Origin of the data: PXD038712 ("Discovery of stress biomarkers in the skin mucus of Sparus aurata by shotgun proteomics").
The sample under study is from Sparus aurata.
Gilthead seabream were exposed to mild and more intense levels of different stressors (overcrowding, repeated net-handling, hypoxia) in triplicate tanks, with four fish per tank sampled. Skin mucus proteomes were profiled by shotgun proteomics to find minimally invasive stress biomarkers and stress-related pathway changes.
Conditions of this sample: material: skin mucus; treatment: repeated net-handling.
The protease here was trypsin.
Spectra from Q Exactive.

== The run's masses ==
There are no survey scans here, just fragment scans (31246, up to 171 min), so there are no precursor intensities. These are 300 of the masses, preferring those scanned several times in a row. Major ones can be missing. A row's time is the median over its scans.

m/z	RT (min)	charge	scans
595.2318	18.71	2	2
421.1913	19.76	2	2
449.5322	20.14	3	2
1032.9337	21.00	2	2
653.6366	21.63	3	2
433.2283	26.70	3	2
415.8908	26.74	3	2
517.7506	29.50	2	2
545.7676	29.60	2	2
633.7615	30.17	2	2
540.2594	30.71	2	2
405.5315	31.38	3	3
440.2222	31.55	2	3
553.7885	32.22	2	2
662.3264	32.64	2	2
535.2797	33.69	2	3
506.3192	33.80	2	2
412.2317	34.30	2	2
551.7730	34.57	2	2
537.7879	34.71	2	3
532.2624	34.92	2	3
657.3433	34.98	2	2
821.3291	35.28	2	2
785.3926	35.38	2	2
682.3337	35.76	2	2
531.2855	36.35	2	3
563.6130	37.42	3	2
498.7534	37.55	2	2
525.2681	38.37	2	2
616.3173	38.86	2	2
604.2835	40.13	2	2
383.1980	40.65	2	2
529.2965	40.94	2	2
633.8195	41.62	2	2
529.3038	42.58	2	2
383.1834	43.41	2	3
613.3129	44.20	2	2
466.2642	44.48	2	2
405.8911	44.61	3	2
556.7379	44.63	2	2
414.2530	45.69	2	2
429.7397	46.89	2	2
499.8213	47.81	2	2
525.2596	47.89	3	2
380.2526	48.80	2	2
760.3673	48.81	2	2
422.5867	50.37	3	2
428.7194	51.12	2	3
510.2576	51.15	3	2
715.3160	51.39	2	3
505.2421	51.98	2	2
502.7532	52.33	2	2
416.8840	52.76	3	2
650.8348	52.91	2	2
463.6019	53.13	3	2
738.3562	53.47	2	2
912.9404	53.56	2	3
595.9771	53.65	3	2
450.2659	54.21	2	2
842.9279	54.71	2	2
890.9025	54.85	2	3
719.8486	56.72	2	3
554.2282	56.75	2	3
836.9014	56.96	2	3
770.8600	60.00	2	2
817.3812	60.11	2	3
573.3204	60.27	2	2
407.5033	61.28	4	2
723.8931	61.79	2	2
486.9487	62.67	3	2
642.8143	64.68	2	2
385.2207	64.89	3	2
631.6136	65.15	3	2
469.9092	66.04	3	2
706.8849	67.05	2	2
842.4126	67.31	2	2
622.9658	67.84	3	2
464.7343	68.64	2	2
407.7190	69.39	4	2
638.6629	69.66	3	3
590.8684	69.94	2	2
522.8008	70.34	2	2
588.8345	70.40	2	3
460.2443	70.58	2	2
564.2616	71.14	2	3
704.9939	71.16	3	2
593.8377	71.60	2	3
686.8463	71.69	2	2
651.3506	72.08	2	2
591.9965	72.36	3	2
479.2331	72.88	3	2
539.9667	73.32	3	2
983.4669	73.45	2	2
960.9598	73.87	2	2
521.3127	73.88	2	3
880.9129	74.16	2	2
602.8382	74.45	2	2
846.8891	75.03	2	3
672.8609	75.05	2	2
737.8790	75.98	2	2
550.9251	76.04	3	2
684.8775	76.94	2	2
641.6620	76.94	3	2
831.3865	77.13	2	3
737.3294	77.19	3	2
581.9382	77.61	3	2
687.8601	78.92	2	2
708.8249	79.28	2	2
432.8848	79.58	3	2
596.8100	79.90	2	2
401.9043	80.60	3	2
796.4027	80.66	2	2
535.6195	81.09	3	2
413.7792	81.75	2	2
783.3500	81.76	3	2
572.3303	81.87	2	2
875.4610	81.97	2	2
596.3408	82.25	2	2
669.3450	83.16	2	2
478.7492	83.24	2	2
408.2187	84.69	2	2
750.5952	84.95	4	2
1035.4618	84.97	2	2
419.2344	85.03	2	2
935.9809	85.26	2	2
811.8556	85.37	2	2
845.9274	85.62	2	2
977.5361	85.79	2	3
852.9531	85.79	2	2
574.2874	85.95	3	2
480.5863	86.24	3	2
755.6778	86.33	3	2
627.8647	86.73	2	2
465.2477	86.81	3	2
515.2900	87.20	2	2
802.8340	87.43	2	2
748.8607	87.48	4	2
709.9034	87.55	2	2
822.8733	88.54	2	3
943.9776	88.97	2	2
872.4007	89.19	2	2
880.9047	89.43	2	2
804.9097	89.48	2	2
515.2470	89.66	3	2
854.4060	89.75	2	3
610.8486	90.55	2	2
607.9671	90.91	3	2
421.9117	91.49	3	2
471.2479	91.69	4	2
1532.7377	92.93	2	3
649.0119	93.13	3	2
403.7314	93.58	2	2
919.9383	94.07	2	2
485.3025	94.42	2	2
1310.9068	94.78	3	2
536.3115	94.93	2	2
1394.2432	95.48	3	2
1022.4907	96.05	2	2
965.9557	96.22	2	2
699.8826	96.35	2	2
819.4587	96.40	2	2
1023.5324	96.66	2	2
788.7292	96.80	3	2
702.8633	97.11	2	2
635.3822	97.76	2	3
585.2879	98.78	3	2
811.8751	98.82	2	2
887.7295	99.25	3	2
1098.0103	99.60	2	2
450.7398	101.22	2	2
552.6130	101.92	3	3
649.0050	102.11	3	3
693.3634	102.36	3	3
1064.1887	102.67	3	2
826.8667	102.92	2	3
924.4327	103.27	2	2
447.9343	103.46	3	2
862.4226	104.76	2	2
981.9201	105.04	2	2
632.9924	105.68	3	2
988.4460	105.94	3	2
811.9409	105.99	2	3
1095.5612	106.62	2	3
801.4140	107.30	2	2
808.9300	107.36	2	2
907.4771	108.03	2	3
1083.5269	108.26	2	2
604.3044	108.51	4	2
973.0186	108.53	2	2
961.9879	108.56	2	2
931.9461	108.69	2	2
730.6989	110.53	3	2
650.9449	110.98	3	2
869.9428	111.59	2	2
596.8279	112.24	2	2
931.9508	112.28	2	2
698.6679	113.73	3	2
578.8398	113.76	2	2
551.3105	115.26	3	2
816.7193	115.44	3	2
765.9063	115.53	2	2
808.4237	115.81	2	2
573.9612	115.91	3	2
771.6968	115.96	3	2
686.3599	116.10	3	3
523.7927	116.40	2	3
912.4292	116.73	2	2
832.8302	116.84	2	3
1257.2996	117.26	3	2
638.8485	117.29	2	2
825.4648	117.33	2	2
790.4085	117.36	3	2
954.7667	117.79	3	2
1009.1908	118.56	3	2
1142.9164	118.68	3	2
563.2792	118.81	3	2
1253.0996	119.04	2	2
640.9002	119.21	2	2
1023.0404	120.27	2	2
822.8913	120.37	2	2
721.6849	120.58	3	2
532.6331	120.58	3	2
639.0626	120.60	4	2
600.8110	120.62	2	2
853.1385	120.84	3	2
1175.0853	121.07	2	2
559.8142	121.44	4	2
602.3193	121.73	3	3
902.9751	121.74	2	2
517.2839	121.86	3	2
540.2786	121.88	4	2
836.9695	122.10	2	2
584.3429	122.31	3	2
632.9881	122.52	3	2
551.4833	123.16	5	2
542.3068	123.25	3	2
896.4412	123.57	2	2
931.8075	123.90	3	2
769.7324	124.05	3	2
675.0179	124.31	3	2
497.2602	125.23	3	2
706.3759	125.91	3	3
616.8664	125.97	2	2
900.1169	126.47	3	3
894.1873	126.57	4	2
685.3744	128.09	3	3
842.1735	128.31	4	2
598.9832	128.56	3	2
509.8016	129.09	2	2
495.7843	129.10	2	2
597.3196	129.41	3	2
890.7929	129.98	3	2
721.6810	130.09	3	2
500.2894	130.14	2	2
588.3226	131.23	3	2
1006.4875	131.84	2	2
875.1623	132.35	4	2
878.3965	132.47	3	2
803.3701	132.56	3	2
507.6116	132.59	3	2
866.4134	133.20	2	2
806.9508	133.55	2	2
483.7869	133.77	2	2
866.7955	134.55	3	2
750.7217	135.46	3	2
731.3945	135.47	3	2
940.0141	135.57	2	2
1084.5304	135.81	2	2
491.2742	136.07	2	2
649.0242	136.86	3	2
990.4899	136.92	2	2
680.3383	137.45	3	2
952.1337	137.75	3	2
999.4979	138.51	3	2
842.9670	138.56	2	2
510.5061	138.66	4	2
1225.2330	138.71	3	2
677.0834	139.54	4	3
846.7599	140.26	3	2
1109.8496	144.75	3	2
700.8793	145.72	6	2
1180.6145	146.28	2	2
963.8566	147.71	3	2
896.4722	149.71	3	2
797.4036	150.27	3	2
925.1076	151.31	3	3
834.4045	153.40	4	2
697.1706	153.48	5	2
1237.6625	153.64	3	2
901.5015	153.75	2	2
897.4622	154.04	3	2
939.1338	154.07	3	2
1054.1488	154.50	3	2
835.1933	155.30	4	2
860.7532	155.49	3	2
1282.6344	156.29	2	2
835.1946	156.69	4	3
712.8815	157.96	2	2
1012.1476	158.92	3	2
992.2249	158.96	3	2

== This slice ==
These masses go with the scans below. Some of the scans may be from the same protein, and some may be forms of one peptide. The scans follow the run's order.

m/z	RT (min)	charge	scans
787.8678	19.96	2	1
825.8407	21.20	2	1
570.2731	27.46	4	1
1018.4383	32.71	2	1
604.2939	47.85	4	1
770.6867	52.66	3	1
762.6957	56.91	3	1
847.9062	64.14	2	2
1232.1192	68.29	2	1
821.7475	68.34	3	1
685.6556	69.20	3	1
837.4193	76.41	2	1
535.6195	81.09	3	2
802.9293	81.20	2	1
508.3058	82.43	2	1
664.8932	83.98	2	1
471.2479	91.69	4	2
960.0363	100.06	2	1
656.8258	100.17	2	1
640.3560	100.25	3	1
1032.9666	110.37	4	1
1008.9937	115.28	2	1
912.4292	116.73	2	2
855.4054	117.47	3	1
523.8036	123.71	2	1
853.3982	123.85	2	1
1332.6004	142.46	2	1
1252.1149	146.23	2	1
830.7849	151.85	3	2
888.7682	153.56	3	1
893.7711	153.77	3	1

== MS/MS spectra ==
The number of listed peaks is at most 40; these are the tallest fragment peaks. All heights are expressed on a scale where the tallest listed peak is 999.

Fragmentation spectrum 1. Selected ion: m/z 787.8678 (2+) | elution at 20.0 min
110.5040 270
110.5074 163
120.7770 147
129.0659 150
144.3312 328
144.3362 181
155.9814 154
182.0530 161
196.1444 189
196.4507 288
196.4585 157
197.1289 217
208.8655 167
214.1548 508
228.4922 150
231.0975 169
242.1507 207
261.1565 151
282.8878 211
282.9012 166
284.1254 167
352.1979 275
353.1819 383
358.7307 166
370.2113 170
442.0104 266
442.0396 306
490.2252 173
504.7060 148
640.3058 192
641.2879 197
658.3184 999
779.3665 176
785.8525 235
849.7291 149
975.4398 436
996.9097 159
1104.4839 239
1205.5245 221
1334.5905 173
Assigned peaks: [(261.1565, "y2 +NK"), (490.2252, "y4 +DN"), (658.3184, "y6 +PA"), (975.4398, "y9 +TSE"), (1104.4839, "y10 +E"), (1205.5245, "y11 +T"), (242.1507, "b2 +QI"), (370.2113, "b3 +Q"), (640.3058, "y6-H2O"), (641.2879, "y6-NH3"), (352.1979, "b3-H2O"), (353.1819, "b3-NH3"), (214.1548, "a2"), (231.0975, "internal TE"), (284.1254, "internal PAD")]
Possible peptides:
1. QIQTETSEPADNNK	very high, 99%

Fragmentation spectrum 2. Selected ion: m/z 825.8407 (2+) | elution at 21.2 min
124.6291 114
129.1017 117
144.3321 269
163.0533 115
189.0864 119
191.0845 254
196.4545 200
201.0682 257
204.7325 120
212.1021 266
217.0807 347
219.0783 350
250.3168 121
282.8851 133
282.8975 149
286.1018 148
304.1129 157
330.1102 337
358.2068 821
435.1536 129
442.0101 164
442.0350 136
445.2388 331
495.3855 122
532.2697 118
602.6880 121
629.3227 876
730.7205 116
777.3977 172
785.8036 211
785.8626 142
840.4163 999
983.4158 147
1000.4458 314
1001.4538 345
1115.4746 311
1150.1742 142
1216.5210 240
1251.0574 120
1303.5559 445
Assigned peaks: [(358.2068, "y3 +PNK"), (445.2388, "y4 +S"), (532.2697, "y5 +S"), (629.3227, "y6 +P"), (840.4163, "y8 +PN"), (1000.4458, "y9 +C[Carbamidomethyl]"), (1115.4746, "y10 +D"), (1216.5210, "y11 +T"), (1303.5559, "y12 +S"), (219.0783, "b2 +MS"), (435.1536, "b4 +ES"), (129.1017, "y1-H2O"), (983.4158, "y9-NH3"), (201.0682, "b2-H2O"), (330.1102, "b3-H2O"), (191.0845, "a2"), (189.0864, "internal ST"), (212.1021, "internal PN"), (217.0807, "internal SE"), (286.1018, "internal SES-H2O"), (304.1129, "internal SES"), (1001.4538, "y9 isotope")]
Possible peptides:
1. MSESTDC[Carbamidomethyl]PNPSSPNK	very high, 99%

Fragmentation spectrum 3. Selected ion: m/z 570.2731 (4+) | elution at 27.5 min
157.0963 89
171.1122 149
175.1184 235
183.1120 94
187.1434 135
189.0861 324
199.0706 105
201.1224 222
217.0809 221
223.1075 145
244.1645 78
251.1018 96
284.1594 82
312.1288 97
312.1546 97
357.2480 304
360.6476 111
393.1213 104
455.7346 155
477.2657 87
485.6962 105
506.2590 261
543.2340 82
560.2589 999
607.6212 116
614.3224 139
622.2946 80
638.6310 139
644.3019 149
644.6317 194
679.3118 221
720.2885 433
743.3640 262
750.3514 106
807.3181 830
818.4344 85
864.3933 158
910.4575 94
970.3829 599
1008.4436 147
Assigned peaks: [(477.2657, "y4"), (614.3224, "y5 +H"), (743.3640, "y6 +E"), (607.6212, "y16(3+)"), (217.0809, "b2 +DT"), (199.0706, "b2-H2O"), (312.1546, "b3-H2O"), (189.0861, "a2")]
Possible peptides:
1. DTIQSSHLHDSNTVEHTQTK	high, 90%

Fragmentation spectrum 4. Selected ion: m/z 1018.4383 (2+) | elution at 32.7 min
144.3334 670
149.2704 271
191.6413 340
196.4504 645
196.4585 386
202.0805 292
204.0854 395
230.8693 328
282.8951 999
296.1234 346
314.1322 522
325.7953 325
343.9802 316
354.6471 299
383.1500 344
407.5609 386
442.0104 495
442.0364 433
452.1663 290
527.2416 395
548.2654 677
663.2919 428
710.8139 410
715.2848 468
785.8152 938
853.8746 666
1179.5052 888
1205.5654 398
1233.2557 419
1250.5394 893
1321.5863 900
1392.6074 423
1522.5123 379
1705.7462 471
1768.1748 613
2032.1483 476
Assigned peaks: [(548.2654, "y5"), (663.2919, "y6 +D"), (1179.5052, "y11"), (1250.5394, "y12 +A"), (1321.5863, "y13 +A"), (1392.6074, "y14 +A"), (1705.7462, "y17 +PDT"), (202.0805, "b2 +SN"), (715.2848, "b7"), (296.1234, "internal PDT-H2O"), (314.1322, "internal PDT"), (527.2416, "internal PDTAAA")]
Possible peptides:
1. SNEPDTAAASSNDLDGESQK	high, 90%

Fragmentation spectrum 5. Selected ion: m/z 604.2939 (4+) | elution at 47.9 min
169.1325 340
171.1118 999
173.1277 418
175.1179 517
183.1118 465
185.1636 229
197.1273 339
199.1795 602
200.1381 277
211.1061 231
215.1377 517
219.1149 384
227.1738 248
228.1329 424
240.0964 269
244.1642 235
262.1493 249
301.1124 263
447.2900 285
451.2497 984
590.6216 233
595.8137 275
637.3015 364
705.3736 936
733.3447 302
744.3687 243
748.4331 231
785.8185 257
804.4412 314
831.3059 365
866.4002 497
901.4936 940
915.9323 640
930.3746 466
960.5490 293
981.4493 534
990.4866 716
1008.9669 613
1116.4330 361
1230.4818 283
Assigned peaks: [(447.2900, "y4"), (705.3736, "y6 +EE"), (804.4412, "y7 +V"), (901.4936, "y8 +P"), (451.2497, "y8(2+)"), (744.3687, "y13(2+)"), (866.4002, "y15(2+) +ED"), (915.9323, "y16(2+) +V"), (1008.9669, "y18(2+) +GE"), (171.1118, "b2 +AV"), (301.1124, "internal NGE")]
Possible peptides:
1. AVLNGEVEDRDEADPVEETAKK	high, 90%

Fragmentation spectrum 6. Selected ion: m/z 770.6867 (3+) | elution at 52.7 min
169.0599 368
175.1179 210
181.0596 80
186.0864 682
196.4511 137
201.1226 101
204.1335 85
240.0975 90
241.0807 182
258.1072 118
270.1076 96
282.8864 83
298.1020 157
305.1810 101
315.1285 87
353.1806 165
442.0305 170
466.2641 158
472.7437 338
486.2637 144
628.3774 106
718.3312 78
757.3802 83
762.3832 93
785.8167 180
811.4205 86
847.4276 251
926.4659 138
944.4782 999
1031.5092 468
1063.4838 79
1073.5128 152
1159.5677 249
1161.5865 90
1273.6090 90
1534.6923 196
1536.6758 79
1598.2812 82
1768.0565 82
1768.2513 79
Assigned peaks: [(486.2637, "y4"), (847.4276, "y7 +PTY"), (944.4782, "y8 +P"), (472.7437, "y8(2+)"), (1031.5092, "y9 +S"), (1159.5677, "y11 +GA"), (1273.6090, "y12 +N"), (1534.6923, "y14 +TC[Carbamidomethyl]"), (186.0864, "b2 +GQ"), (315.1285, "b3 +E"), (926.4659, "y8-H2O"), (169.0599, "b2-NH3"), (298.1020, "b3-NH3"), (201.1226, "internal VT"), (240.0975, "internal QE-H2O"), (258.1072, "internal QE"), (353.1806, "internal ASPP")]
Possible peptides:
1. GQESAGFVTC[Carbamidomethyl]NGASPPTYTTHK	high, 90%

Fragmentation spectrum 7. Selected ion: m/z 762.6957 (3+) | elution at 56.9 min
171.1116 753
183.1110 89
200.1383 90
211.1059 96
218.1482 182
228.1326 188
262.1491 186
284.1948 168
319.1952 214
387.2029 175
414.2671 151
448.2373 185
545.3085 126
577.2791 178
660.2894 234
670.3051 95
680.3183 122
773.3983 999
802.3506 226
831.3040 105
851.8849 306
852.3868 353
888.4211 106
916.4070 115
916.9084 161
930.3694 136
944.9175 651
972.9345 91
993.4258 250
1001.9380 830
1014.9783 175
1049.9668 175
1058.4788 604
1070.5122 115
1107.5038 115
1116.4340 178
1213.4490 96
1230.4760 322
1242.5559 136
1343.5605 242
Compared with scan 5, the neutral mass is about 128.08 Da lighter. The peaks in common include scan 5's b2. Shifted by that mass, divided by the ion's charge: that scan's y6 to 577.2791 (y5 here), y8 to 773.3983 (y7 here), y8(2+) to 387.2029 (y7(2+) here), y13(2+) to 680.3183 (y12(2+) here), y15(2+) to 802.3506 (y14(2+) here).
Assigned peaks: [(218.1482, "y2 +AK"), (319.1952, "y3 +T"), (448.2373, "y4 +E"), (577.2791, "y5 +E"), (773.3983, "y7 +PV"), (387.2029, "y7(2+)"), (888.4211, "y8 +D"), (680.3183, "y12(2+)"), (802.3506, "y14(2+) +ED"), (851.8849, "y15(2+) +V"), (916.4070, "y16(2+) +E"), (944.9175, "y17(2+) +G"), (1001.9380, "y18(2+) +N"), (1058.4788, "y19(2+) +L"), (171.1116, "b2 +AV"), (284.1948, "b3 +L"), (200.1383, "y2-H2O"), (993.4258, "y18-NH3(2+)"), (1049.9668, "y19-NH3(2+)"), (228.1326, "internal LN"), (852.3868, "y15(2+) isotope"), (916.9084, "y16(2+) isotope")]
Possible peptides:
1. AVLNGEVEDRDEADPVEETAK	very high, 99%

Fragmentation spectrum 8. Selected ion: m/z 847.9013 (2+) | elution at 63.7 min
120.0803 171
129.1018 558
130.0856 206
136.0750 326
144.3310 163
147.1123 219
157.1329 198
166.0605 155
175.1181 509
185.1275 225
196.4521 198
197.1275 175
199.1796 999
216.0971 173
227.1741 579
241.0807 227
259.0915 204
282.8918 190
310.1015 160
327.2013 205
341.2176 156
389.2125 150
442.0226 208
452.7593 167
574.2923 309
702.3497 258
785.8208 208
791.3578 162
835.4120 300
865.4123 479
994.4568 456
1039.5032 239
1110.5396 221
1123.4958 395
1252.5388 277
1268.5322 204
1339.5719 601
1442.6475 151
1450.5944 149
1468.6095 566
Assigned peaks: [(175.1181, "y1 +R"), (389.2125, "y3 +VD"), (574.2923, "y5 +NA"), (702.3497, "y6 +Q"), (865.4123, "y7 +Y"), (994.4568, "y8 +E"), (1123.4958, "y9 +E"), (1252.5388, "y10 +E"), (1339.5719, "y11 +S"), (1468.6095, "y12 +E"), (791.3578, "y13(2+) +L"), (227.1741, "b2 +IL"), (1450.5944, "y12-H2O"), (199.1796, "a2"), (241.0807, "internal EE-H2O"), (259.0915, "internal EE"), (136.0750, "immonium Y")]
Possible peptides:
1. ILESEEEYQNAVDR	very high, 99%

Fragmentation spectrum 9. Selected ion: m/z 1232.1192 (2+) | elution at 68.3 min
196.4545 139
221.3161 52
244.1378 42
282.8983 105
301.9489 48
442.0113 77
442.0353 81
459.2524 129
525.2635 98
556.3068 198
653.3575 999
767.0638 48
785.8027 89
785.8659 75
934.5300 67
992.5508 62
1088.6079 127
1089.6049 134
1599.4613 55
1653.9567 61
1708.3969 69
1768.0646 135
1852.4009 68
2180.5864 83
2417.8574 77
Assigned peaks: [(459.2524, "y4"), (556.3068, "y5 +P"), (653.3575, "y6 +P"), (1088.6079, "y11"), (1089.6049, "y11 isotope")]
Possible peptides:
1. SSPFTSQVNANQNPPAAVPPPQSK	low, 60%
2. something unlisted	low, 40%

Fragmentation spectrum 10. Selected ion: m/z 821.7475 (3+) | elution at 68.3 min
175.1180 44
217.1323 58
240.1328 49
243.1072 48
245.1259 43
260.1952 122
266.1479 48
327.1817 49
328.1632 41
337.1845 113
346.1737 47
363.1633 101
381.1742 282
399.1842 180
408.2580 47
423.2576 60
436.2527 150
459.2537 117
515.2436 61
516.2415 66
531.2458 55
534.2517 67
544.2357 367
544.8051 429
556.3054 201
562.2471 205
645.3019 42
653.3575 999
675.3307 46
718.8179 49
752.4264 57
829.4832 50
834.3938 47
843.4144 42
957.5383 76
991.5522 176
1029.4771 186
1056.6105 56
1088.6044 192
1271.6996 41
Assigned peaks: [(459.2537, "y4"), (556.3054, "y5 +P"), (653.3575, "y6 +P"), (327.1817, "y6(2+)"), (752.4264, "y7 +V"), (991.5522, "y10 +PAA"), (1088.6044, "y11 +P"), (544.8051, "y11(2+)"), (834.3938, "b8"), (217.1323, "internal PF-CO"), (240.1328, "internal PAA"), (243.1072, "internal NQ"), (245.1259, "internal PF"), (266.1479, "internal PPA"), (328.1632, "internal PFT-H2O"), (337.1845, "internal PPAA"), (346.1737, "internal PFT"), (436.2527, "internal PPAAV")]
Possible peptides:
1. SSPFTSQVNANQNPPAAVPPPQSK	high, 90%

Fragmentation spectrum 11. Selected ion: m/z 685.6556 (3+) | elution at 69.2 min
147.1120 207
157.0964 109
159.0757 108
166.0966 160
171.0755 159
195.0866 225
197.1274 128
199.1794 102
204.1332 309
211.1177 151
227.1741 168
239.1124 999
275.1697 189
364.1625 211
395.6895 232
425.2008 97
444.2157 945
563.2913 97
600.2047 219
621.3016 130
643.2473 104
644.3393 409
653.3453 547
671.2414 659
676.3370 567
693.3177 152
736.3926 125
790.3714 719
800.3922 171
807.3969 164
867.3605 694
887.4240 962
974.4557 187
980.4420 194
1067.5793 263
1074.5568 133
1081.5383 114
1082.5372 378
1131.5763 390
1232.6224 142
Assigned peaks: [(147.1120, "y1 +K"), (204.1332, "y2 +G"), (364.1625, "y3 +C[Carbamidomethyl]"), (693.3177, "y6 +TEV"), (790.3714, "y7 +P"), (395.6895, "y7(2+)"), (887.4240, "y8 +P"), (444.2157, "y8(2+)"), (974.4557, "y9 +S"), (600.2047, "b5"), (671.2414, "b6 +A"), (867.3605, "b8 +PV"), (980.4420, "b9 +I"), (643.2473, "a6"), (197.1274, "internal PV"), (425.2008, "internal PPTE")]
Possible peptides:
1. DMDTHAPVITSPPTEVC[Carbamidomethyl]GK	very high, 99%
Probable co-eluting peptide: HTGPGILSM[Oxidation]ANAGK, charge 2, m/z 685.35; its peaks: b2 239.1124, y3 275.1697, b6 563.2913, y8 807.3969, y11 1074.5568, y12 1131.5763, y13 1232.6224

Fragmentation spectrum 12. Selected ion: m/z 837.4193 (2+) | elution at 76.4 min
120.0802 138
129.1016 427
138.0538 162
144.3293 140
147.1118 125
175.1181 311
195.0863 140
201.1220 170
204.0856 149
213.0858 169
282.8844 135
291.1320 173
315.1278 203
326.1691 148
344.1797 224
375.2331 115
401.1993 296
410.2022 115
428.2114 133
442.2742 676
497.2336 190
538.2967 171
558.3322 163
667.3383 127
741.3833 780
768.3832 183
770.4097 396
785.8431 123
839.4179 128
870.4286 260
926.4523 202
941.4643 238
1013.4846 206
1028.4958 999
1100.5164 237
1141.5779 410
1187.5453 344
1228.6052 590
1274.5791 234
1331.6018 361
Assigned peaks: [(175.1181, "y1 +R"), (442.2742, "y4 +GPL"), (741.3833, "y7 +PSD"), (870.4286, "y8 +E"), (941.4643, "y9 +A"), (1028.4958, "y10 +S"), (1141.5779, "y11 +L"), (1228.6052, "y12 +S"), (315.1278, "b4-H2O"), (428.2114, "b5-H2O"), (201.1220, "internal SL"), (401.1993, "internal LSAE")]
Possible peptides:
1. TGSSLSLSAEPSDGPLR	very high, 99%

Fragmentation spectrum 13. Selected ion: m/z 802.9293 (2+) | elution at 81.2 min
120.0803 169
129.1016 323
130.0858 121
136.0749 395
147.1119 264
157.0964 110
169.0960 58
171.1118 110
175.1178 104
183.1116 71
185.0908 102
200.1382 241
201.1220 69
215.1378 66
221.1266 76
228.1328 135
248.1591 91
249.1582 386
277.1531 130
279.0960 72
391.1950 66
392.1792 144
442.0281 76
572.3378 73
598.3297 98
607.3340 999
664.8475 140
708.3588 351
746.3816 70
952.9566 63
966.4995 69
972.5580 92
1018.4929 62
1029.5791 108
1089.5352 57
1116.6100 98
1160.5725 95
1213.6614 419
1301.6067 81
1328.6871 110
Assigned peaks: [(147.1119, "y1 +K"), (248.1591, "y2 +T"), (572.3378, "y5 +PNL"), (972.5580, "y8 +PFR"), (1029.5791, "y9 +G"), (1116.6100, "y10 +S"), (1213.6614, "y11 +P"), (607.3340, "y11(2+)"), (1328.6871, "y12 +D"), (664.8475, "y12(2+)"), (746.3816, "y13(2+) +Y"), (277.1531, "b2 +LY"), (392.1792, "b3 +D"), (129.1016, "y1-H2O"), (130.0858, "y1-NH3"), (598.3297, "y11-H2O(2+)"), (249.1582, "a2"), (157.0964, "internal PS-CO"), (185.0908, "internal PS"), (200.1382, "internal NL-CO"), (215.1378, "internal LT"), (228.1328, "internal NL"), (279.0960, "internal YD"), (120.0803, "immonium F"), (136.0749, "immonium Y")]
Possible peptides:
1. LYDPSGPFRPNLTK	very high, 99%

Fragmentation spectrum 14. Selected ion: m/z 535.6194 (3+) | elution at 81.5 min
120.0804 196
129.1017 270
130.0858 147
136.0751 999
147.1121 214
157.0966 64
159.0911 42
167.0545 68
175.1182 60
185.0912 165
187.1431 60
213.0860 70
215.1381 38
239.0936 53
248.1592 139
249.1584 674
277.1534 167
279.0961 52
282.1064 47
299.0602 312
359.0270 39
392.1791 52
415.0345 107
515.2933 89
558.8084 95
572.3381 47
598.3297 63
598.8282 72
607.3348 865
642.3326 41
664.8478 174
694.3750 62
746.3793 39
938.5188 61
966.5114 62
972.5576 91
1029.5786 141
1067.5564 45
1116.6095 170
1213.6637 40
The same neutral mass as scan 13, at another charge and at about the same time. Shared peaks include that scan's y5, y8, y9, y10, y11, y11(2+), y12(2+) and y13(2+).
Assigned peaks: [(147.1121, "y1 +K"), (248.1592, "y2 +T"), (572.3381, "y5 +PNL"), (972.5576, "y8 +PFR"), (1029.5786, "y9 +G"), (515.2933, "y9(2+)"), (1116.6095, "y10 +S"), (558.8084, "y10(2+)"), (1213.6637, "y11 +P"), (607.3348, "y11(2+)"), (664.8478, "y12(2+) +D"), (746.3793, "y13(2+) +Y"), (277.1534, "b2 +LY"), (392.1791, "b3 +D"), (129.1017, "y1-H2O"), (130.0858, "y1-NH3"), (598.3297, "y11-H2O(2+)"), (249.1584, "a2"), (157.0966, "internal PS-CO"), (185.0912, "internal PS"), (187.1431, "internal LT-CO"), (213.0860, "internal DP"), (215.1381, "internal LT"), (279.0961, "internal YD"), (642.3326, "internal PSGPFR"), (120.0804, "immonium F"), (136.0751, "immonium Y"), (598.8282, "y11-H2O(2+) isotope")]
Possible peptides:
1. LYDPSGPFRPNLTK	very high, 99%

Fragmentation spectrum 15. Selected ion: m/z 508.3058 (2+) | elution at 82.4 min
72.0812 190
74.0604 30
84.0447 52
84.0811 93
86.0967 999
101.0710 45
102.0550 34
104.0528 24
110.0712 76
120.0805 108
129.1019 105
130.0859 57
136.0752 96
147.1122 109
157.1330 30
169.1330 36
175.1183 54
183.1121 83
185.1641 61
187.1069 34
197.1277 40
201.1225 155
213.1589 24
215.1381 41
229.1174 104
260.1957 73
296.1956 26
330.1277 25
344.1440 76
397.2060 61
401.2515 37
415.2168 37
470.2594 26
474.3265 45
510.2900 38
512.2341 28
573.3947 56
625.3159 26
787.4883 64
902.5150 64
Assigned peaks: [(147.1122, "y1 +K"), (260.1957, "y2 +I"), (474.3265, "y4 +TI"), (573.3947, "y5 +V"), (787.4883, "y7 +DV"), (902.5150, "y8 +D"), (229.1174, "b2 +LD"), (344.1440, "b3 +D"), (129.1019, "y1-H2O"), (130.0859, "y1-NH3"), (625.3159, "b6-H2O"), (201.1225, "a2"), (197.1277, "internal TI-H2O"), (215.1381, "internal TI"), (330.1277, "internal DDV"), (415.2168, "internal DVVT"), (72.0812, "immonium V"), (74.0604, "immonium T"), (84.0811, "immonium K-NH3"), (86.0967, "immonium L/I")]
Possible peptides:
1. LDDVVTIIK	very high, 99%

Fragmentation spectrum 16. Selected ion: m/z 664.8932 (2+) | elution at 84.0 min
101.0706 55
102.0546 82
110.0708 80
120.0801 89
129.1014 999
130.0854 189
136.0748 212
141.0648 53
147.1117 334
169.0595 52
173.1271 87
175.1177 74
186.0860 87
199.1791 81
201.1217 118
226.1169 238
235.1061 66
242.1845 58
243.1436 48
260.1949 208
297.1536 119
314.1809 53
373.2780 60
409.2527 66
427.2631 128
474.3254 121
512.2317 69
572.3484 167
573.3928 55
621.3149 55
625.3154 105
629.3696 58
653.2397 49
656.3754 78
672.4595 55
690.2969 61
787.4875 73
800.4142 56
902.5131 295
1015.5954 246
Compared with scan 15, this peptide measures about 313.17 Da heavier. Recurring here: scan 15's y1, y2, y4, y5, y7 and y8.
Assigned peaks: [(147.1117, "y1 +K"), (260.1949, "y2 +I"), (373.2780, "y3 +I"), (474.3254, "y4 +T"), (573.3928, "y5 +V"), (672.4595, "y6 +V"), (787.4875, "y7 +D"), (902.5131, "y8 +D"), (1015.5954, "y9 +L"), (572.3484, "y10(2+) +K"), (629.3696, "y11(2+) +N"), (186.0860, "b2 +AN"), (314.1809, "b3 +K"), (427.2631, "b4 +L"), (129.1014, "y1-H2O"), (130.0854, "y1-NH3"), (242.1845, "y2-H2O"), (169.0595, "b2-NH3"), (297.1536, "b3-NH3"), (409.2527, "b4-H2O"), (656.3754, "precursor-NH3(2+)"), (173.1271, "internal VT-CO"), (201.1217, "internal VT"), (243.1436, "internal NK")]
Possible peptides:
1. ANKLDDVVTIIK	very high, 99%

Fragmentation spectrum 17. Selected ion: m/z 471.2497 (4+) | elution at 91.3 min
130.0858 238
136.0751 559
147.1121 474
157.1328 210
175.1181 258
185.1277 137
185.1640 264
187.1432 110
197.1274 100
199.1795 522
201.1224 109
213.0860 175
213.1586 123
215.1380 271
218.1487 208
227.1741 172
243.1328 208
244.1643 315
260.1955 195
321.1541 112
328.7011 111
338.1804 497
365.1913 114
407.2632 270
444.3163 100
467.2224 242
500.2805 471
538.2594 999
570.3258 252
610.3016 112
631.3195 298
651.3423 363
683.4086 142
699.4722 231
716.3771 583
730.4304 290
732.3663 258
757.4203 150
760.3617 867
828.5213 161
Assigned peaks: [(147.1121, "y1 +K"), (218.1487, "y2 +A"), (444.3163, "y4 +LL"), (328.7011, "y6(2+) +PD"), (365.1913, "b3 +INH"), (130.0858, "y1-NH3"), (201.1224, "y2-NH3"), (136.0751, "immonium Y")]
Possible peptides:
1. INHVFNHYSNPDLLAK	high, 90%
Probable co-eluting peptide: TRLEMEIAEYR, charge 3, m/z 470.91; its peaks: y1 175.1181, y2 338.1804, y3 467.2224, b4 500.2805, y4 538.2594, b5 631.3195, y5 651.3423, b6 760.3617

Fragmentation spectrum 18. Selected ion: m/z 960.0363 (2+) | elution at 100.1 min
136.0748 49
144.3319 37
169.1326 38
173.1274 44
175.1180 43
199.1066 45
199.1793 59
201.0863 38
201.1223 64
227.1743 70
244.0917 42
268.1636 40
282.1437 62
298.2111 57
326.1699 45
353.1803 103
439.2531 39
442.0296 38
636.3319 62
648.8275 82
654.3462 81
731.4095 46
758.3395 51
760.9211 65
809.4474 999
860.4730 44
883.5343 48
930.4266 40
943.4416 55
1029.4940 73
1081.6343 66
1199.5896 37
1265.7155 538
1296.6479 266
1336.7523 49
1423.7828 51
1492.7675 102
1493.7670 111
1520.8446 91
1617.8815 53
Assigned peaks: [(175.1180, "y1 +R"), (883.5343, "y9"), (1081.6343, "y11 +PT"), (1265.7155, "y13 +PS"), (1336.7523, "y14 +A"), (1423.7828, "y15 +S"), (1520.8446, "y16 +P"), (760.9211, "y16(2+)"), (1617.8815, "y17 +P"), (809.4474, "y17(2+)"), (201.1223, "b2 +SL"), (654.3462, "b7"), (636.3319, "b7-H2O"), (173.1274, "a2"), (199.1066, "internal TP"), (268.1636, "internal PIG"), (282.1437, "internal PPS"), (353.1803, "internal PPSA")]
Possible peptides:
1. SLTPPSAPSPTPIGTAVIGR	high, 90%
Probable co-eluting peptide: LIAEPVPGIVATPDEGNAR, charge 2, m/z 960.02; its peaks: b2 227.1743, b3 298.2111, y7 758.3395, y9 930.4266, y10 1029.4940, y12 1199.5896, y13 1296.6479, y15 1492.7675

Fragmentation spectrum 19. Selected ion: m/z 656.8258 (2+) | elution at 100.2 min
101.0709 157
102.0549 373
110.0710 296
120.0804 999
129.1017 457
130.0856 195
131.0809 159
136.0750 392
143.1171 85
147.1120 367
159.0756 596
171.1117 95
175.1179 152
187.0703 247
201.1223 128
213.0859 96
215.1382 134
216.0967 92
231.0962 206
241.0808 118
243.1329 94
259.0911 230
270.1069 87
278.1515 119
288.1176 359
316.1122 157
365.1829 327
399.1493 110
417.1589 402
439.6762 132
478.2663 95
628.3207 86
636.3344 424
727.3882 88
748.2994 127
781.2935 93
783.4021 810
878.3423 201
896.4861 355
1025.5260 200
Assigned peaks: [(147.1120, "y1 +K"), (278.1515, "y2 +M"), (365.1829, "y3 +S"), (478.2663, "y4 +I"), (636.3344, "y6 +GT"), (783.4021, "y7 +F"), (896.4861, "y8 +I"), (1025.5260, "y9 +E"), (159.0756, "b2 +TG"), (288.1176, "b3 +E"), (417.1589, "b4 +E"), (129.1017, "y1-H2O"), (130.0856, "y1-NH3"), (270.1069, "b3-H2O"), (399.1493, "b4-H2O"), (131.0809, "a2"), (187.0703, "internal GE"), (201.1223, "internal IS"), (215.1382, "internal TI"), (231.0962, "internal EE-CO"), (241.0808, "internal EE-H2O"), (243.1329, "internal EI"), (259.0911, "internal EE"), (316.1122, "internal GEE"), (102.0549, "immonium E"), (120.0804, "immonium F")]
Possible peptides:
1. TGEEIFGTISMK	very high, 99%

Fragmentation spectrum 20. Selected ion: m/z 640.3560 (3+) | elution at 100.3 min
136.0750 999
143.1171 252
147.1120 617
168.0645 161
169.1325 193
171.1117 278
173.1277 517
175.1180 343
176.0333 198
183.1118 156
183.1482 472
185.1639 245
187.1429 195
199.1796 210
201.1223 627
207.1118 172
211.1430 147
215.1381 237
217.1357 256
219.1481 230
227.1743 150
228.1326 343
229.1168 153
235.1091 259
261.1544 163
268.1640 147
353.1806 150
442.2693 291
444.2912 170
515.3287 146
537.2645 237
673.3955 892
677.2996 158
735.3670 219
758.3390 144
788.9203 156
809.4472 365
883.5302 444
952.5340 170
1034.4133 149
Same neutral mass as scan 18, in a different charge state and at about the same time. The peaks in common include scan 18's b2, y1, y9 and y17(2+).
Assigned peaks: [(175.1180, "y1 +R"), (444.2912, "y4 +VIG"), (515.3287, "y5 +A"), (673.3955, "y7 +GT"), (883.5302, "y9 +PI"), (442.2693, "y9(2+)"), (809.4472, "y17(2+)"), (201.1223, "b2 +SL"), (183.1118, "b2-H2O"), (173.1277, "a2"), (268.1640, "internal PIG"), (353.1806, "internal PPSA"), (537.2645, "internal PPSAPS")]
Possible peptides:
1. SLTPPSAPSPTPIGTAVIGR	high, 90%

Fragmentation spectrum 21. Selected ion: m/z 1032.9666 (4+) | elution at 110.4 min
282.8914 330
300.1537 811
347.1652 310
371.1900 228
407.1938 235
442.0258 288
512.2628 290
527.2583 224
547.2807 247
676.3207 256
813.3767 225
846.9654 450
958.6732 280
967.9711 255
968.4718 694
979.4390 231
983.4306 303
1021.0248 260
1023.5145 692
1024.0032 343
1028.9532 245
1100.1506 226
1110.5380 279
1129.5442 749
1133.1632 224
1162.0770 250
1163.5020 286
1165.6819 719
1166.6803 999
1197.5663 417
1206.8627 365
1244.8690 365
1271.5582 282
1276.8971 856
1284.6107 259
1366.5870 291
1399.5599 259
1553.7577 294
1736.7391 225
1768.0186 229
Assigned peaks: [(347.1652, "y3 +GDR"), (547.2807, "y5 +TV"), (676.3207, "y6 +E"), (813.3767, "y7 +H"), (407.1938, "y7(2+)"), (1023.5145, "y9 +PL"), (512.2628, "y9(2+)"), (1110.5380, "y10 +S"), (1197.5663, "y11 +S"), (1284.6107, "y12 +S"), (1736.7391, "y15 +YEC[Carbamidomethyl]"), (1276.8971, "y35(3+)"), (300.1537, "b3 +TPT")]
Possible peptides:
1. TPTPDGYVTPRPDSALSAASDEYYEC[Carbamidomethyl]SSSPLHETVGDR as its M+1 isotope	high, 90%

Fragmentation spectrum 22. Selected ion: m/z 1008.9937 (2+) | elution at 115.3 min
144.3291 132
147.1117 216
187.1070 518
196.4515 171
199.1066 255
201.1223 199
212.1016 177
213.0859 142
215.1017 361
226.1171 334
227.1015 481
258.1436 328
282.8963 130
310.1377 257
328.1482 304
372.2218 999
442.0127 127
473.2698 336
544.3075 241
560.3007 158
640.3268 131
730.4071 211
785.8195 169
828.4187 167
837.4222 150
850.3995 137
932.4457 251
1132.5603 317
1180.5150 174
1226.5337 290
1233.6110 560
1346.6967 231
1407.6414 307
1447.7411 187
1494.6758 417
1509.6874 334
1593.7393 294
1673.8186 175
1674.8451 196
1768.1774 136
Assigned peaks: [(147.1117, "y1 +K"), (372.2218, "y3 +PQ"), (473.2698, "y4 +T"), (544.3075, "y5 +A"), (932.4457, "y8 +DC[Carbamidomethyl]I"), (1132.5603, "y10 +SL"), (1233.6110, "y11 +T"), (1346.6967, "y12 +L"), (1447.7411, "y13 +T"), (1673.8186, "y15 +PE"), (837.4222, "y15(2+)"), (215.1017, "b2 +DV"), (258.1436, "y2-NH3"), (828.4187, "y15-H2O(2+)"), (187.1070, "a2"), (199.1066, "internal TP"), (201.1223, "internal SL"), (226.1171, "internal PQ"), (227.1015, "internal EP"), (310.1377, "internal PET-H2O"), (328.1482, "internal PET")]
Possible peptides:
1. DVEPETLTSLDC[Carbamidomethyl]IATPQK	very high, 99%

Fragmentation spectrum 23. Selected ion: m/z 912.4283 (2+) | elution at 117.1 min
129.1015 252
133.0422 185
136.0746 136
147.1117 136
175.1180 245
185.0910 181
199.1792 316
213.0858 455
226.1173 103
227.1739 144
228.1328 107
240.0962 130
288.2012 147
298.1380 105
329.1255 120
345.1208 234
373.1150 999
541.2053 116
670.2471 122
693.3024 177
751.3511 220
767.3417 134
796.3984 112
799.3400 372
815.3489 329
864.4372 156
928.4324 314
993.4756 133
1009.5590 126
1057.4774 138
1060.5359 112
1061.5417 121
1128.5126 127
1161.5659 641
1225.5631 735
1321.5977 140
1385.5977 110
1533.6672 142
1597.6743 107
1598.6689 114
Assigned peaks: [(175.1180, "y1 +R"), (815.3489, "y6"), (928.4324, "y7 +L"), (1057.4774, "y8 +E"), (1128.5126, "y9 +A"), (1225.5631, "y10 +P"), (1385.5977, "y11 +C[Carbamidomethyl]"), (693.3024, "y11(2+)"), (1597.6743, "y13 +PD"), (799.3400, "y13(2+)"), (227.1739, "b2 +LI"), (751.3511, "y6-CH4SO"), (864.4372, "y7-CH4SO"), (993.4756, "y8-CH4SO"), (1161.5659, "y10-CH4SO"), (1321.5977, "y11-CH4SO"), (1533.6672, "y13-CH4SO"), (767.3417, "y13-CH4SO(2+)"), (199.1792, "a2"), (298.1380, "internal PAE"), (329.1255, "internal C[Carbamidomethyl]PA"), (373.1150, "internal PDC[Carbamidomethyl]"), (541.2053, "internal PDC[Carbamidomethyl]PA"), (670.2471, "internal PDC[Carbamidomethyl]PAE"), (133.0422, "immonium C(cam)"), (136.0746, "immonium Y"), (1598.6689, "y13 isotope")]
Possible peptides:
1. LIPDC[Carbamidomethyl]PAELAM[Oxidation]MYQR	low, 50%
2. LIPDC[Carbamidomethyl]PAELAMM[Oxidation]YQR	low, 50%

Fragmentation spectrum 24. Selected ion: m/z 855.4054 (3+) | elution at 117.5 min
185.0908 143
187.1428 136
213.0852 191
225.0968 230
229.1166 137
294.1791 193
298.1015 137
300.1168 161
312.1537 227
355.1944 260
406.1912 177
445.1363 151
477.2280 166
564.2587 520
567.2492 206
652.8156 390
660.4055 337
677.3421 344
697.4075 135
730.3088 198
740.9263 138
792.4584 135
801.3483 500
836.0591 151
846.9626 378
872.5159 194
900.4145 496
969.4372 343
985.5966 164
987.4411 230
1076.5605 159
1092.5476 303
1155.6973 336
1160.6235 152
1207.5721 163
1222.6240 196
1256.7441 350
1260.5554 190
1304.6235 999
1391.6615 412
Assigned peaks: no assignments
Possible peptides: no peptide assigned

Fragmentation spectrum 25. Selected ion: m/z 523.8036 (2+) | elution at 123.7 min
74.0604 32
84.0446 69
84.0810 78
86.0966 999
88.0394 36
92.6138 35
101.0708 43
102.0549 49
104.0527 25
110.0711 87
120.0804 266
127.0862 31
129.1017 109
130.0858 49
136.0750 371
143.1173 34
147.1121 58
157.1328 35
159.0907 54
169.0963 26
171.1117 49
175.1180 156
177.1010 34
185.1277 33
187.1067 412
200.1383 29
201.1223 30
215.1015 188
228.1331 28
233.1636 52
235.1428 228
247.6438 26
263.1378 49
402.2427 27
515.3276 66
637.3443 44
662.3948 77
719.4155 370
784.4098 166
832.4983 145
Assigned peaks: [(175.1180, "y1 +R"), (402.2427, "y3 +NI"), (515.3276, "y4 +I"), (662.3948, "y5 +F"), (719.4155, "y6 +G"), (832.4983, "y7 +I"), (215.1015, "b2 +DV"), (88.0394, "a1"), (187.1067, "a2"), (143.1173, "internal IG-CO"), (171.1117, "internal IG"), (200.1383, "internal IN-CO"), (228.1331, "internal IN"), (86.0966, "immonium L/I"), (120.0804, "immonium F")]
Possible peptides:
1. DVIGFINIR	very high, 99%

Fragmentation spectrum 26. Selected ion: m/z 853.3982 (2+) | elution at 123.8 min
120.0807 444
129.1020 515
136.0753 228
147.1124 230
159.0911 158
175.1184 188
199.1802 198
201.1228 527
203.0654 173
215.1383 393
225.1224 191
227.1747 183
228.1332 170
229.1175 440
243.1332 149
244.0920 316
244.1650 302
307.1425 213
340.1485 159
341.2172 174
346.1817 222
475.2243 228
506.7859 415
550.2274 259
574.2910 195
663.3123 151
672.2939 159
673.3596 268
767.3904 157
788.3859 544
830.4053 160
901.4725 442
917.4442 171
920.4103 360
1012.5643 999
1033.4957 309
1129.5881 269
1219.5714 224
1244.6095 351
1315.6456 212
Assigned peaks: [(175.1184, "y1 +R"), (346.1817, "y3 +GN"), (475.2243, "y4 +E"), (574.2910, "y5 +V"), (673.3596, "y6 +V"), (788.3859, "y7 +D"), (901.4725, "y8 +I"), (1129.5881, "y10 +DL"), (1244.6095, "y11 +D"), (1315.6456, "y12 +A"), (203.0654, "b2 +SD")]
Possible peptides:
1. SDSTADDLIDVVEGNR	very high, 99%

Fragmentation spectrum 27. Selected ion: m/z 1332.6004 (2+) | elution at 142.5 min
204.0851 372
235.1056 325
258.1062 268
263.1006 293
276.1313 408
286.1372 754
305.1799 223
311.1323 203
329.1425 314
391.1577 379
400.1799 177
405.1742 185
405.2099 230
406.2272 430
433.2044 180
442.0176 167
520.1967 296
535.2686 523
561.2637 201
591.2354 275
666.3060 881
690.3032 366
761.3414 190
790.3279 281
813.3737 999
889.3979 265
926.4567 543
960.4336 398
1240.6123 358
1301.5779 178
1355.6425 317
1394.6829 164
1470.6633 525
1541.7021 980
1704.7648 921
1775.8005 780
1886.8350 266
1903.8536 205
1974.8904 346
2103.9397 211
Assigned peaks: [(305.1799, "y3 +SAK"), (406.2272, "y4 +T"), (535.2686, "y5 +E"), (666.3060, "y6 +M"), (813.3737, "y7 +F"), (926.4567, "y8 +L"), (1240.6123, "y11 +NSL"), (1355.6425, "y12 +D"), (1470.6633, "y13 +D"), (1541.7021, "y14 +A"), (1704.7648, "y15 +Y"), (1775.8005, "y16 +A"), (1903.8536, "y17 +Q"), (1974.8904, "y18 +A"), (2103.9397, "y19 +E"), (286.1372, "b3 +AVD"), (433.2044, "b4 +F"), (561.2637, "b5 +Q"), (690.3032, "b6 +E"), (761.3414, "b7 +A"), (889.3979, "b8 +Q"), (960.4336, "b9 +A"), (1886.8350, "y17-NH3"), (405.2099, "a4"), (235.1056, "internal AY"), (258.1062, "internal QE"), (263.1006, "internal DF"), (276.1313, "internal FQ"), (311.1323, "internal QEA-H2O"), (329.1425, "internal QEA"), (391.1577, "internal DFQ"), (400.1799, "internal EAQA"), (405.1742, "internal FQE"), (520.1967, "internal DFQE")]
Possible peptides:
1. AVDFQEAQAYADDNSLLFMETSAK	high, 90%

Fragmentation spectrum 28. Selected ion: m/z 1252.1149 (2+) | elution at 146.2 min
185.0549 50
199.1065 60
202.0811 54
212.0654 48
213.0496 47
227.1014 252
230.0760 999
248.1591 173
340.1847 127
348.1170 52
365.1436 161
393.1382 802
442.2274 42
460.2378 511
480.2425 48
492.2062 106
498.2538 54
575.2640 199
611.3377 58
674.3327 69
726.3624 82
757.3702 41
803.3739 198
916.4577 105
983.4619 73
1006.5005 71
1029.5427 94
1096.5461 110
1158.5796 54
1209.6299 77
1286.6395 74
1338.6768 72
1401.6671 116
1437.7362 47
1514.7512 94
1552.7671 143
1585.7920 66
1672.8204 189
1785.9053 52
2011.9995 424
Assigned peaks: [(248.1591, "y2 +TK"), (460.2378, "y4 +PD"), (575.2640, "y5 +D"), (674.3327, "y6 +V"), (803.3739, "y7 +E"), (916.4577, "y8 +I"), (1029.5427, "y9 +L"), (1158.5796, "y10 +E"), (1286.6395, "y11 +Q"), (1401.6671, "y12 +D"), (1514.7512, "y13 +L"), (1585.7920, "y14 +A"), (1672.8204, "y15 +S"), (1785.9053, "y16 +I"), (2011.9995, "y18 +PE"), (1006.5005, "y18(2+)"), (230.0760, "b2 +DN"), (393.1382, "b3 +Y"), (492.2062, "b4 +V"), (442.2274, "y4-H2O"), (212.0654, "b2-H2O"), (213.0496, "b2-NH3"), (202.0811, "a2"), (365.1436, "a3"), (199.1065, "internal PE-CO"), (227.1014, "internal PE"), (340.1847, "internal PEI"), (498.2538, "internal PEISA"), (611.3377, "internal PEISAL")]
Possible peptides:
1. DNYVPEISALDQELIEVDPDTK	high, 90%

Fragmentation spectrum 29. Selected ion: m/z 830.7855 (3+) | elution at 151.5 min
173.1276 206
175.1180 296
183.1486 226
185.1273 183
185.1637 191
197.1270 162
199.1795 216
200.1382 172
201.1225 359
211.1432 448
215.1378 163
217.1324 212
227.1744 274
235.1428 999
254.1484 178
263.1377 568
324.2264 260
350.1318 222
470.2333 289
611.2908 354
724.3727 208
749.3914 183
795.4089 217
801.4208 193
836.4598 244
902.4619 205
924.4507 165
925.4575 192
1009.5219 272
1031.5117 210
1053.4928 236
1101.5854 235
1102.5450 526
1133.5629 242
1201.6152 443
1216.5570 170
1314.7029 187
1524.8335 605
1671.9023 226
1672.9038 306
Assigned peaks: [(470.2333, "y4"), (801.4208, "y7 +FAL"), (902.4619, "y8 +T"), (1031.5117, "y9 +E"), (1102.5450, "y10 +A"), (1201.6152, "y11 +V"), (1314.7029, "y12 +I"), (1524.8335, "y14 +PL"), (1671.9023, "y15 +F"), (836.4598, "y15(2+)"), (263.1377, "b2 +VY"), (235.1428, "a2"), (173.1276, "internal SL-CO"), (183.1486, "internal PL-CO"), (185.1273, "internal AL"), (199.1795, "internal LI-CO"), (201.1225, "internal SL"), (211.1432, "internal PL"), (227.1744, "internal LI"), (324.2264, "internal PLI"), (350.1318, "internal YAD"), (1672.9038, "y15 isotope")]
Possible peptides:
1. VYADASLVFPLIVAETFALHADK	high, 90%

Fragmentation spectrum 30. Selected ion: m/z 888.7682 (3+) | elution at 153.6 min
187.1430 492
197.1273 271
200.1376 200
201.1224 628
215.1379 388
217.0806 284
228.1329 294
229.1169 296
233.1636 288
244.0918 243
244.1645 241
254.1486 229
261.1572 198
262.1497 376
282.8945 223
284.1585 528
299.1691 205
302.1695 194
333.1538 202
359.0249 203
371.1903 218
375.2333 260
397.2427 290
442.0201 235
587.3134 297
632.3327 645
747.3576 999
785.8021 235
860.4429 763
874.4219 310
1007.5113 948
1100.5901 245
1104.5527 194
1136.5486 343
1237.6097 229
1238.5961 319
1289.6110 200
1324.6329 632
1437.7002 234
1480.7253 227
Assigned peaks: [(262.1497, "y2 +SR"), (375.2333, "y3 +L"), (632.3327, "y5 +QE"), (747.3576, "y6 +D"), (860.4429, "y7 +I"), (1007.5113, "y8 +F"), (1136.5486, "y9 +E"), (1237.6097, "y10 +T"), (1324.6329, "y11 +S"), (1480.7253, "y13 +GV"), (201.1224, "b2 +SL"), (302.1695, "b3 +T"), (284.1585, "b3-H2O"), (397.2427, "b4-H2O"), (187.1430, "internal LT-CO"), (197.1273, "internal LT-H2O"), (215.1379, "internal LT"), (229.1169, "internal ID"), (233.1636, "internal FI-CO"), (244.0918, "internal DQ"), (261.1572, "internal FI"), (371.1903, "internal QEL")]
Possible peptides:
1. SLTLGYMAEAFGVSTEFIDQELSR	very high, 99%

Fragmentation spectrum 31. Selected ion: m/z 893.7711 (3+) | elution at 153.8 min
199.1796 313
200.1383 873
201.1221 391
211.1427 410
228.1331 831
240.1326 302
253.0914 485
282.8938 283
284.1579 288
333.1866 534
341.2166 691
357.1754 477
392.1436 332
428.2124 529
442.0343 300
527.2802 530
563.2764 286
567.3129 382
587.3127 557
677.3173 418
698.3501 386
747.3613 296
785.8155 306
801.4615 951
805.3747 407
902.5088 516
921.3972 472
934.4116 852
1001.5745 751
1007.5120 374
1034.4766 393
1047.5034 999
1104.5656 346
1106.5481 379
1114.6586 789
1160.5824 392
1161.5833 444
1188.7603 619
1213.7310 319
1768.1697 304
Assigned peaks: [(333.1866, "y3 +GTR"), (563.2764, "y5 +TE"), (677.3173, "y6 +N"), (805.3747, "y7 +Q"), (934.4116, "y8 +E"), (1047.5034, "y9 +L"), (1160.5824, "y10 +L"), (392.1436, "b3 +FED"), (357.1754, "internal LDQ"), (567.3129, "internal PILDQ"), (698.3501, "internal PILDQM"), (1161.5833, "y10 isotope")]
Possible peptides:
1. FEDWLMPILDQMLLEQNTEGTR	high, 90%

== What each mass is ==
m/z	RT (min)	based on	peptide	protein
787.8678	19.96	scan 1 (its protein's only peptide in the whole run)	QIQTETSEPADNNK	NOB1 (rests on one peptide)
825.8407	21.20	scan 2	MSESTDC[Carbamidomethyl]PNPSSPNK	STK10
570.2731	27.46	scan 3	DTIQSSHLHDSNTVEHTQTK	Mucin-5AC-like (A0A671YMJ9)
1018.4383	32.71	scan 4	SNEPDTAAASSNDLDGESQK	Si:ch73-212j7.3 (A0A671TUE4)
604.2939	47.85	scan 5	AVLNGEVEDRDEADPVEETAKK	METAP2
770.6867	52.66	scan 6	GQESAGFVTC[Carbamidomethyl]NGASPPTYTTHK	PPAT
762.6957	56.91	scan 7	AVLNGEVEDRDEADPVEETAK	METAP2
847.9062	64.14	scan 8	ILESEEEYQNAVDR	ZNFX1
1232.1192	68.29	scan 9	SSPFTSQVNANQNPPAAVPPPQSK (uncertain)	zyx, if the peptide is right
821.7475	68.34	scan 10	SSPFTSQVNANQNPPAAVPPPQSK	zyx
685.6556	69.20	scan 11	DMDTHAPVITSPPTEVC[Carbamidomethyl]GK	zyx
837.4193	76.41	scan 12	TGSSLSLSAEPSDGPLR	Si:ch73-212j7.3 (A0A671TUE4)
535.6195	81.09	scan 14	LYDPSGPFRPNLTK	TNFAIP8L2
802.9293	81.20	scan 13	LYDPSGPFRPNLTK	TNFAIP8L2
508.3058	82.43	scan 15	LDDVVTIIK	PRMT1
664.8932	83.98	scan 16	ANKLDDVVTIIK	PRMT1
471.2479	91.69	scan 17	INHVFNHYSNPDLLAK	TNFAIP8L2
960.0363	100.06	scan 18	SLTPPSAPSPTPIGTAVIGR	zyx
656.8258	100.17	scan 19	TGEEIFGTISMK	PRMT1
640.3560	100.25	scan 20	SLTPPSAPSPTPIGTAVIGR	zyx
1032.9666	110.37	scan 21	TPTPDGYVTPRPDSALSAASDEYYEC[Carbamidomethyl]SSSPLHETVGDR as its M+1 isotope	Mucin-5AC-like (A0A671YMJ9)
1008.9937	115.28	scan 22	DVEPETLTSLDC[Carbamidomethyl]IATPQK	Mucin-5AC-like (A0A671YMJ9)
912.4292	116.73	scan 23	LIPDC[Carbamidomethyl]PAELAM[Oxidation]MYQR (site uncertain)	Glutathione S-transferase rho (A0A671U158)
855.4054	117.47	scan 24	unknown	-
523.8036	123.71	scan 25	DVIGFINIR	Mucin-5AC-like (A0A671YMJ9)
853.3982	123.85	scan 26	SDSTADDLIDVVEGNR	DRG1
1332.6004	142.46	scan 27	AVDFQEAQAYADDNSLLFMETSAK	RAB5C
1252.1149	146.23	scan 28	DNYVPEISALDQELIEVDPDTK	a variant or close relative of RPS17
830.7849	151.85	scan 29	VYADASLVFPLIVAETFALHADK	DHPS
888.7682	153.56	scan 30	SLTLGYMAEAFGVSTEFIDQELSR	PSMD6
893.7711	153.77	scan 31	FEDWLMPILDQMLLEQNTEGTR	DHPS

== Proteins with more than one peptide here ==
- Scans 3, 21, 22 and 25: 4 peptides of Mucin-5AC-like (LOC115574765, A0A671YMJ9). These scans cover residues 407-415, 588-607, 838-855 and 1053-1090 of its 1507 residues.
- Scans 4 and 12: 2 peptides of Si:ch73-212j7.3 (A0A671TUE4). These scans cover residues 178-194 and 802-821 of its 846 residues.
- Scans 5 and 7: 2 peptides of Methionine aminopeptidase 2 (METAP2, A0A671WX45). These scans cover residues 39-60 of its 496 residues.
- Scans 10, 11, 18 and 20: 3 peptides of Zyxin (zyx, A0A671WFN3). These scans cover residues 42-61, 342-365 and 419-437 of its 626 residues. Scan 9 may belong here too.
- Scans 13, 14 and 17: 2 peptides of Tumor necrosis factor, alpha-induced protein 8-like 2b (TNFAIP8L2, A0A671VGQ1). These scans cover residues 188-217 of its 231 residues.
- Scans 15, 16 and 19: 3 peptides of type I protein arginine methyltransferase (PRMT1, A0A671YIK0). These scans cover residues 109-120 and 304-315 of its 348 residues.
- Scans 29 and 31: 2 peptides of deoxyhypusine synthase (DHPS, A0A671WRM8). These scans cover residues 185-206 and 345-367 of its 375 residues.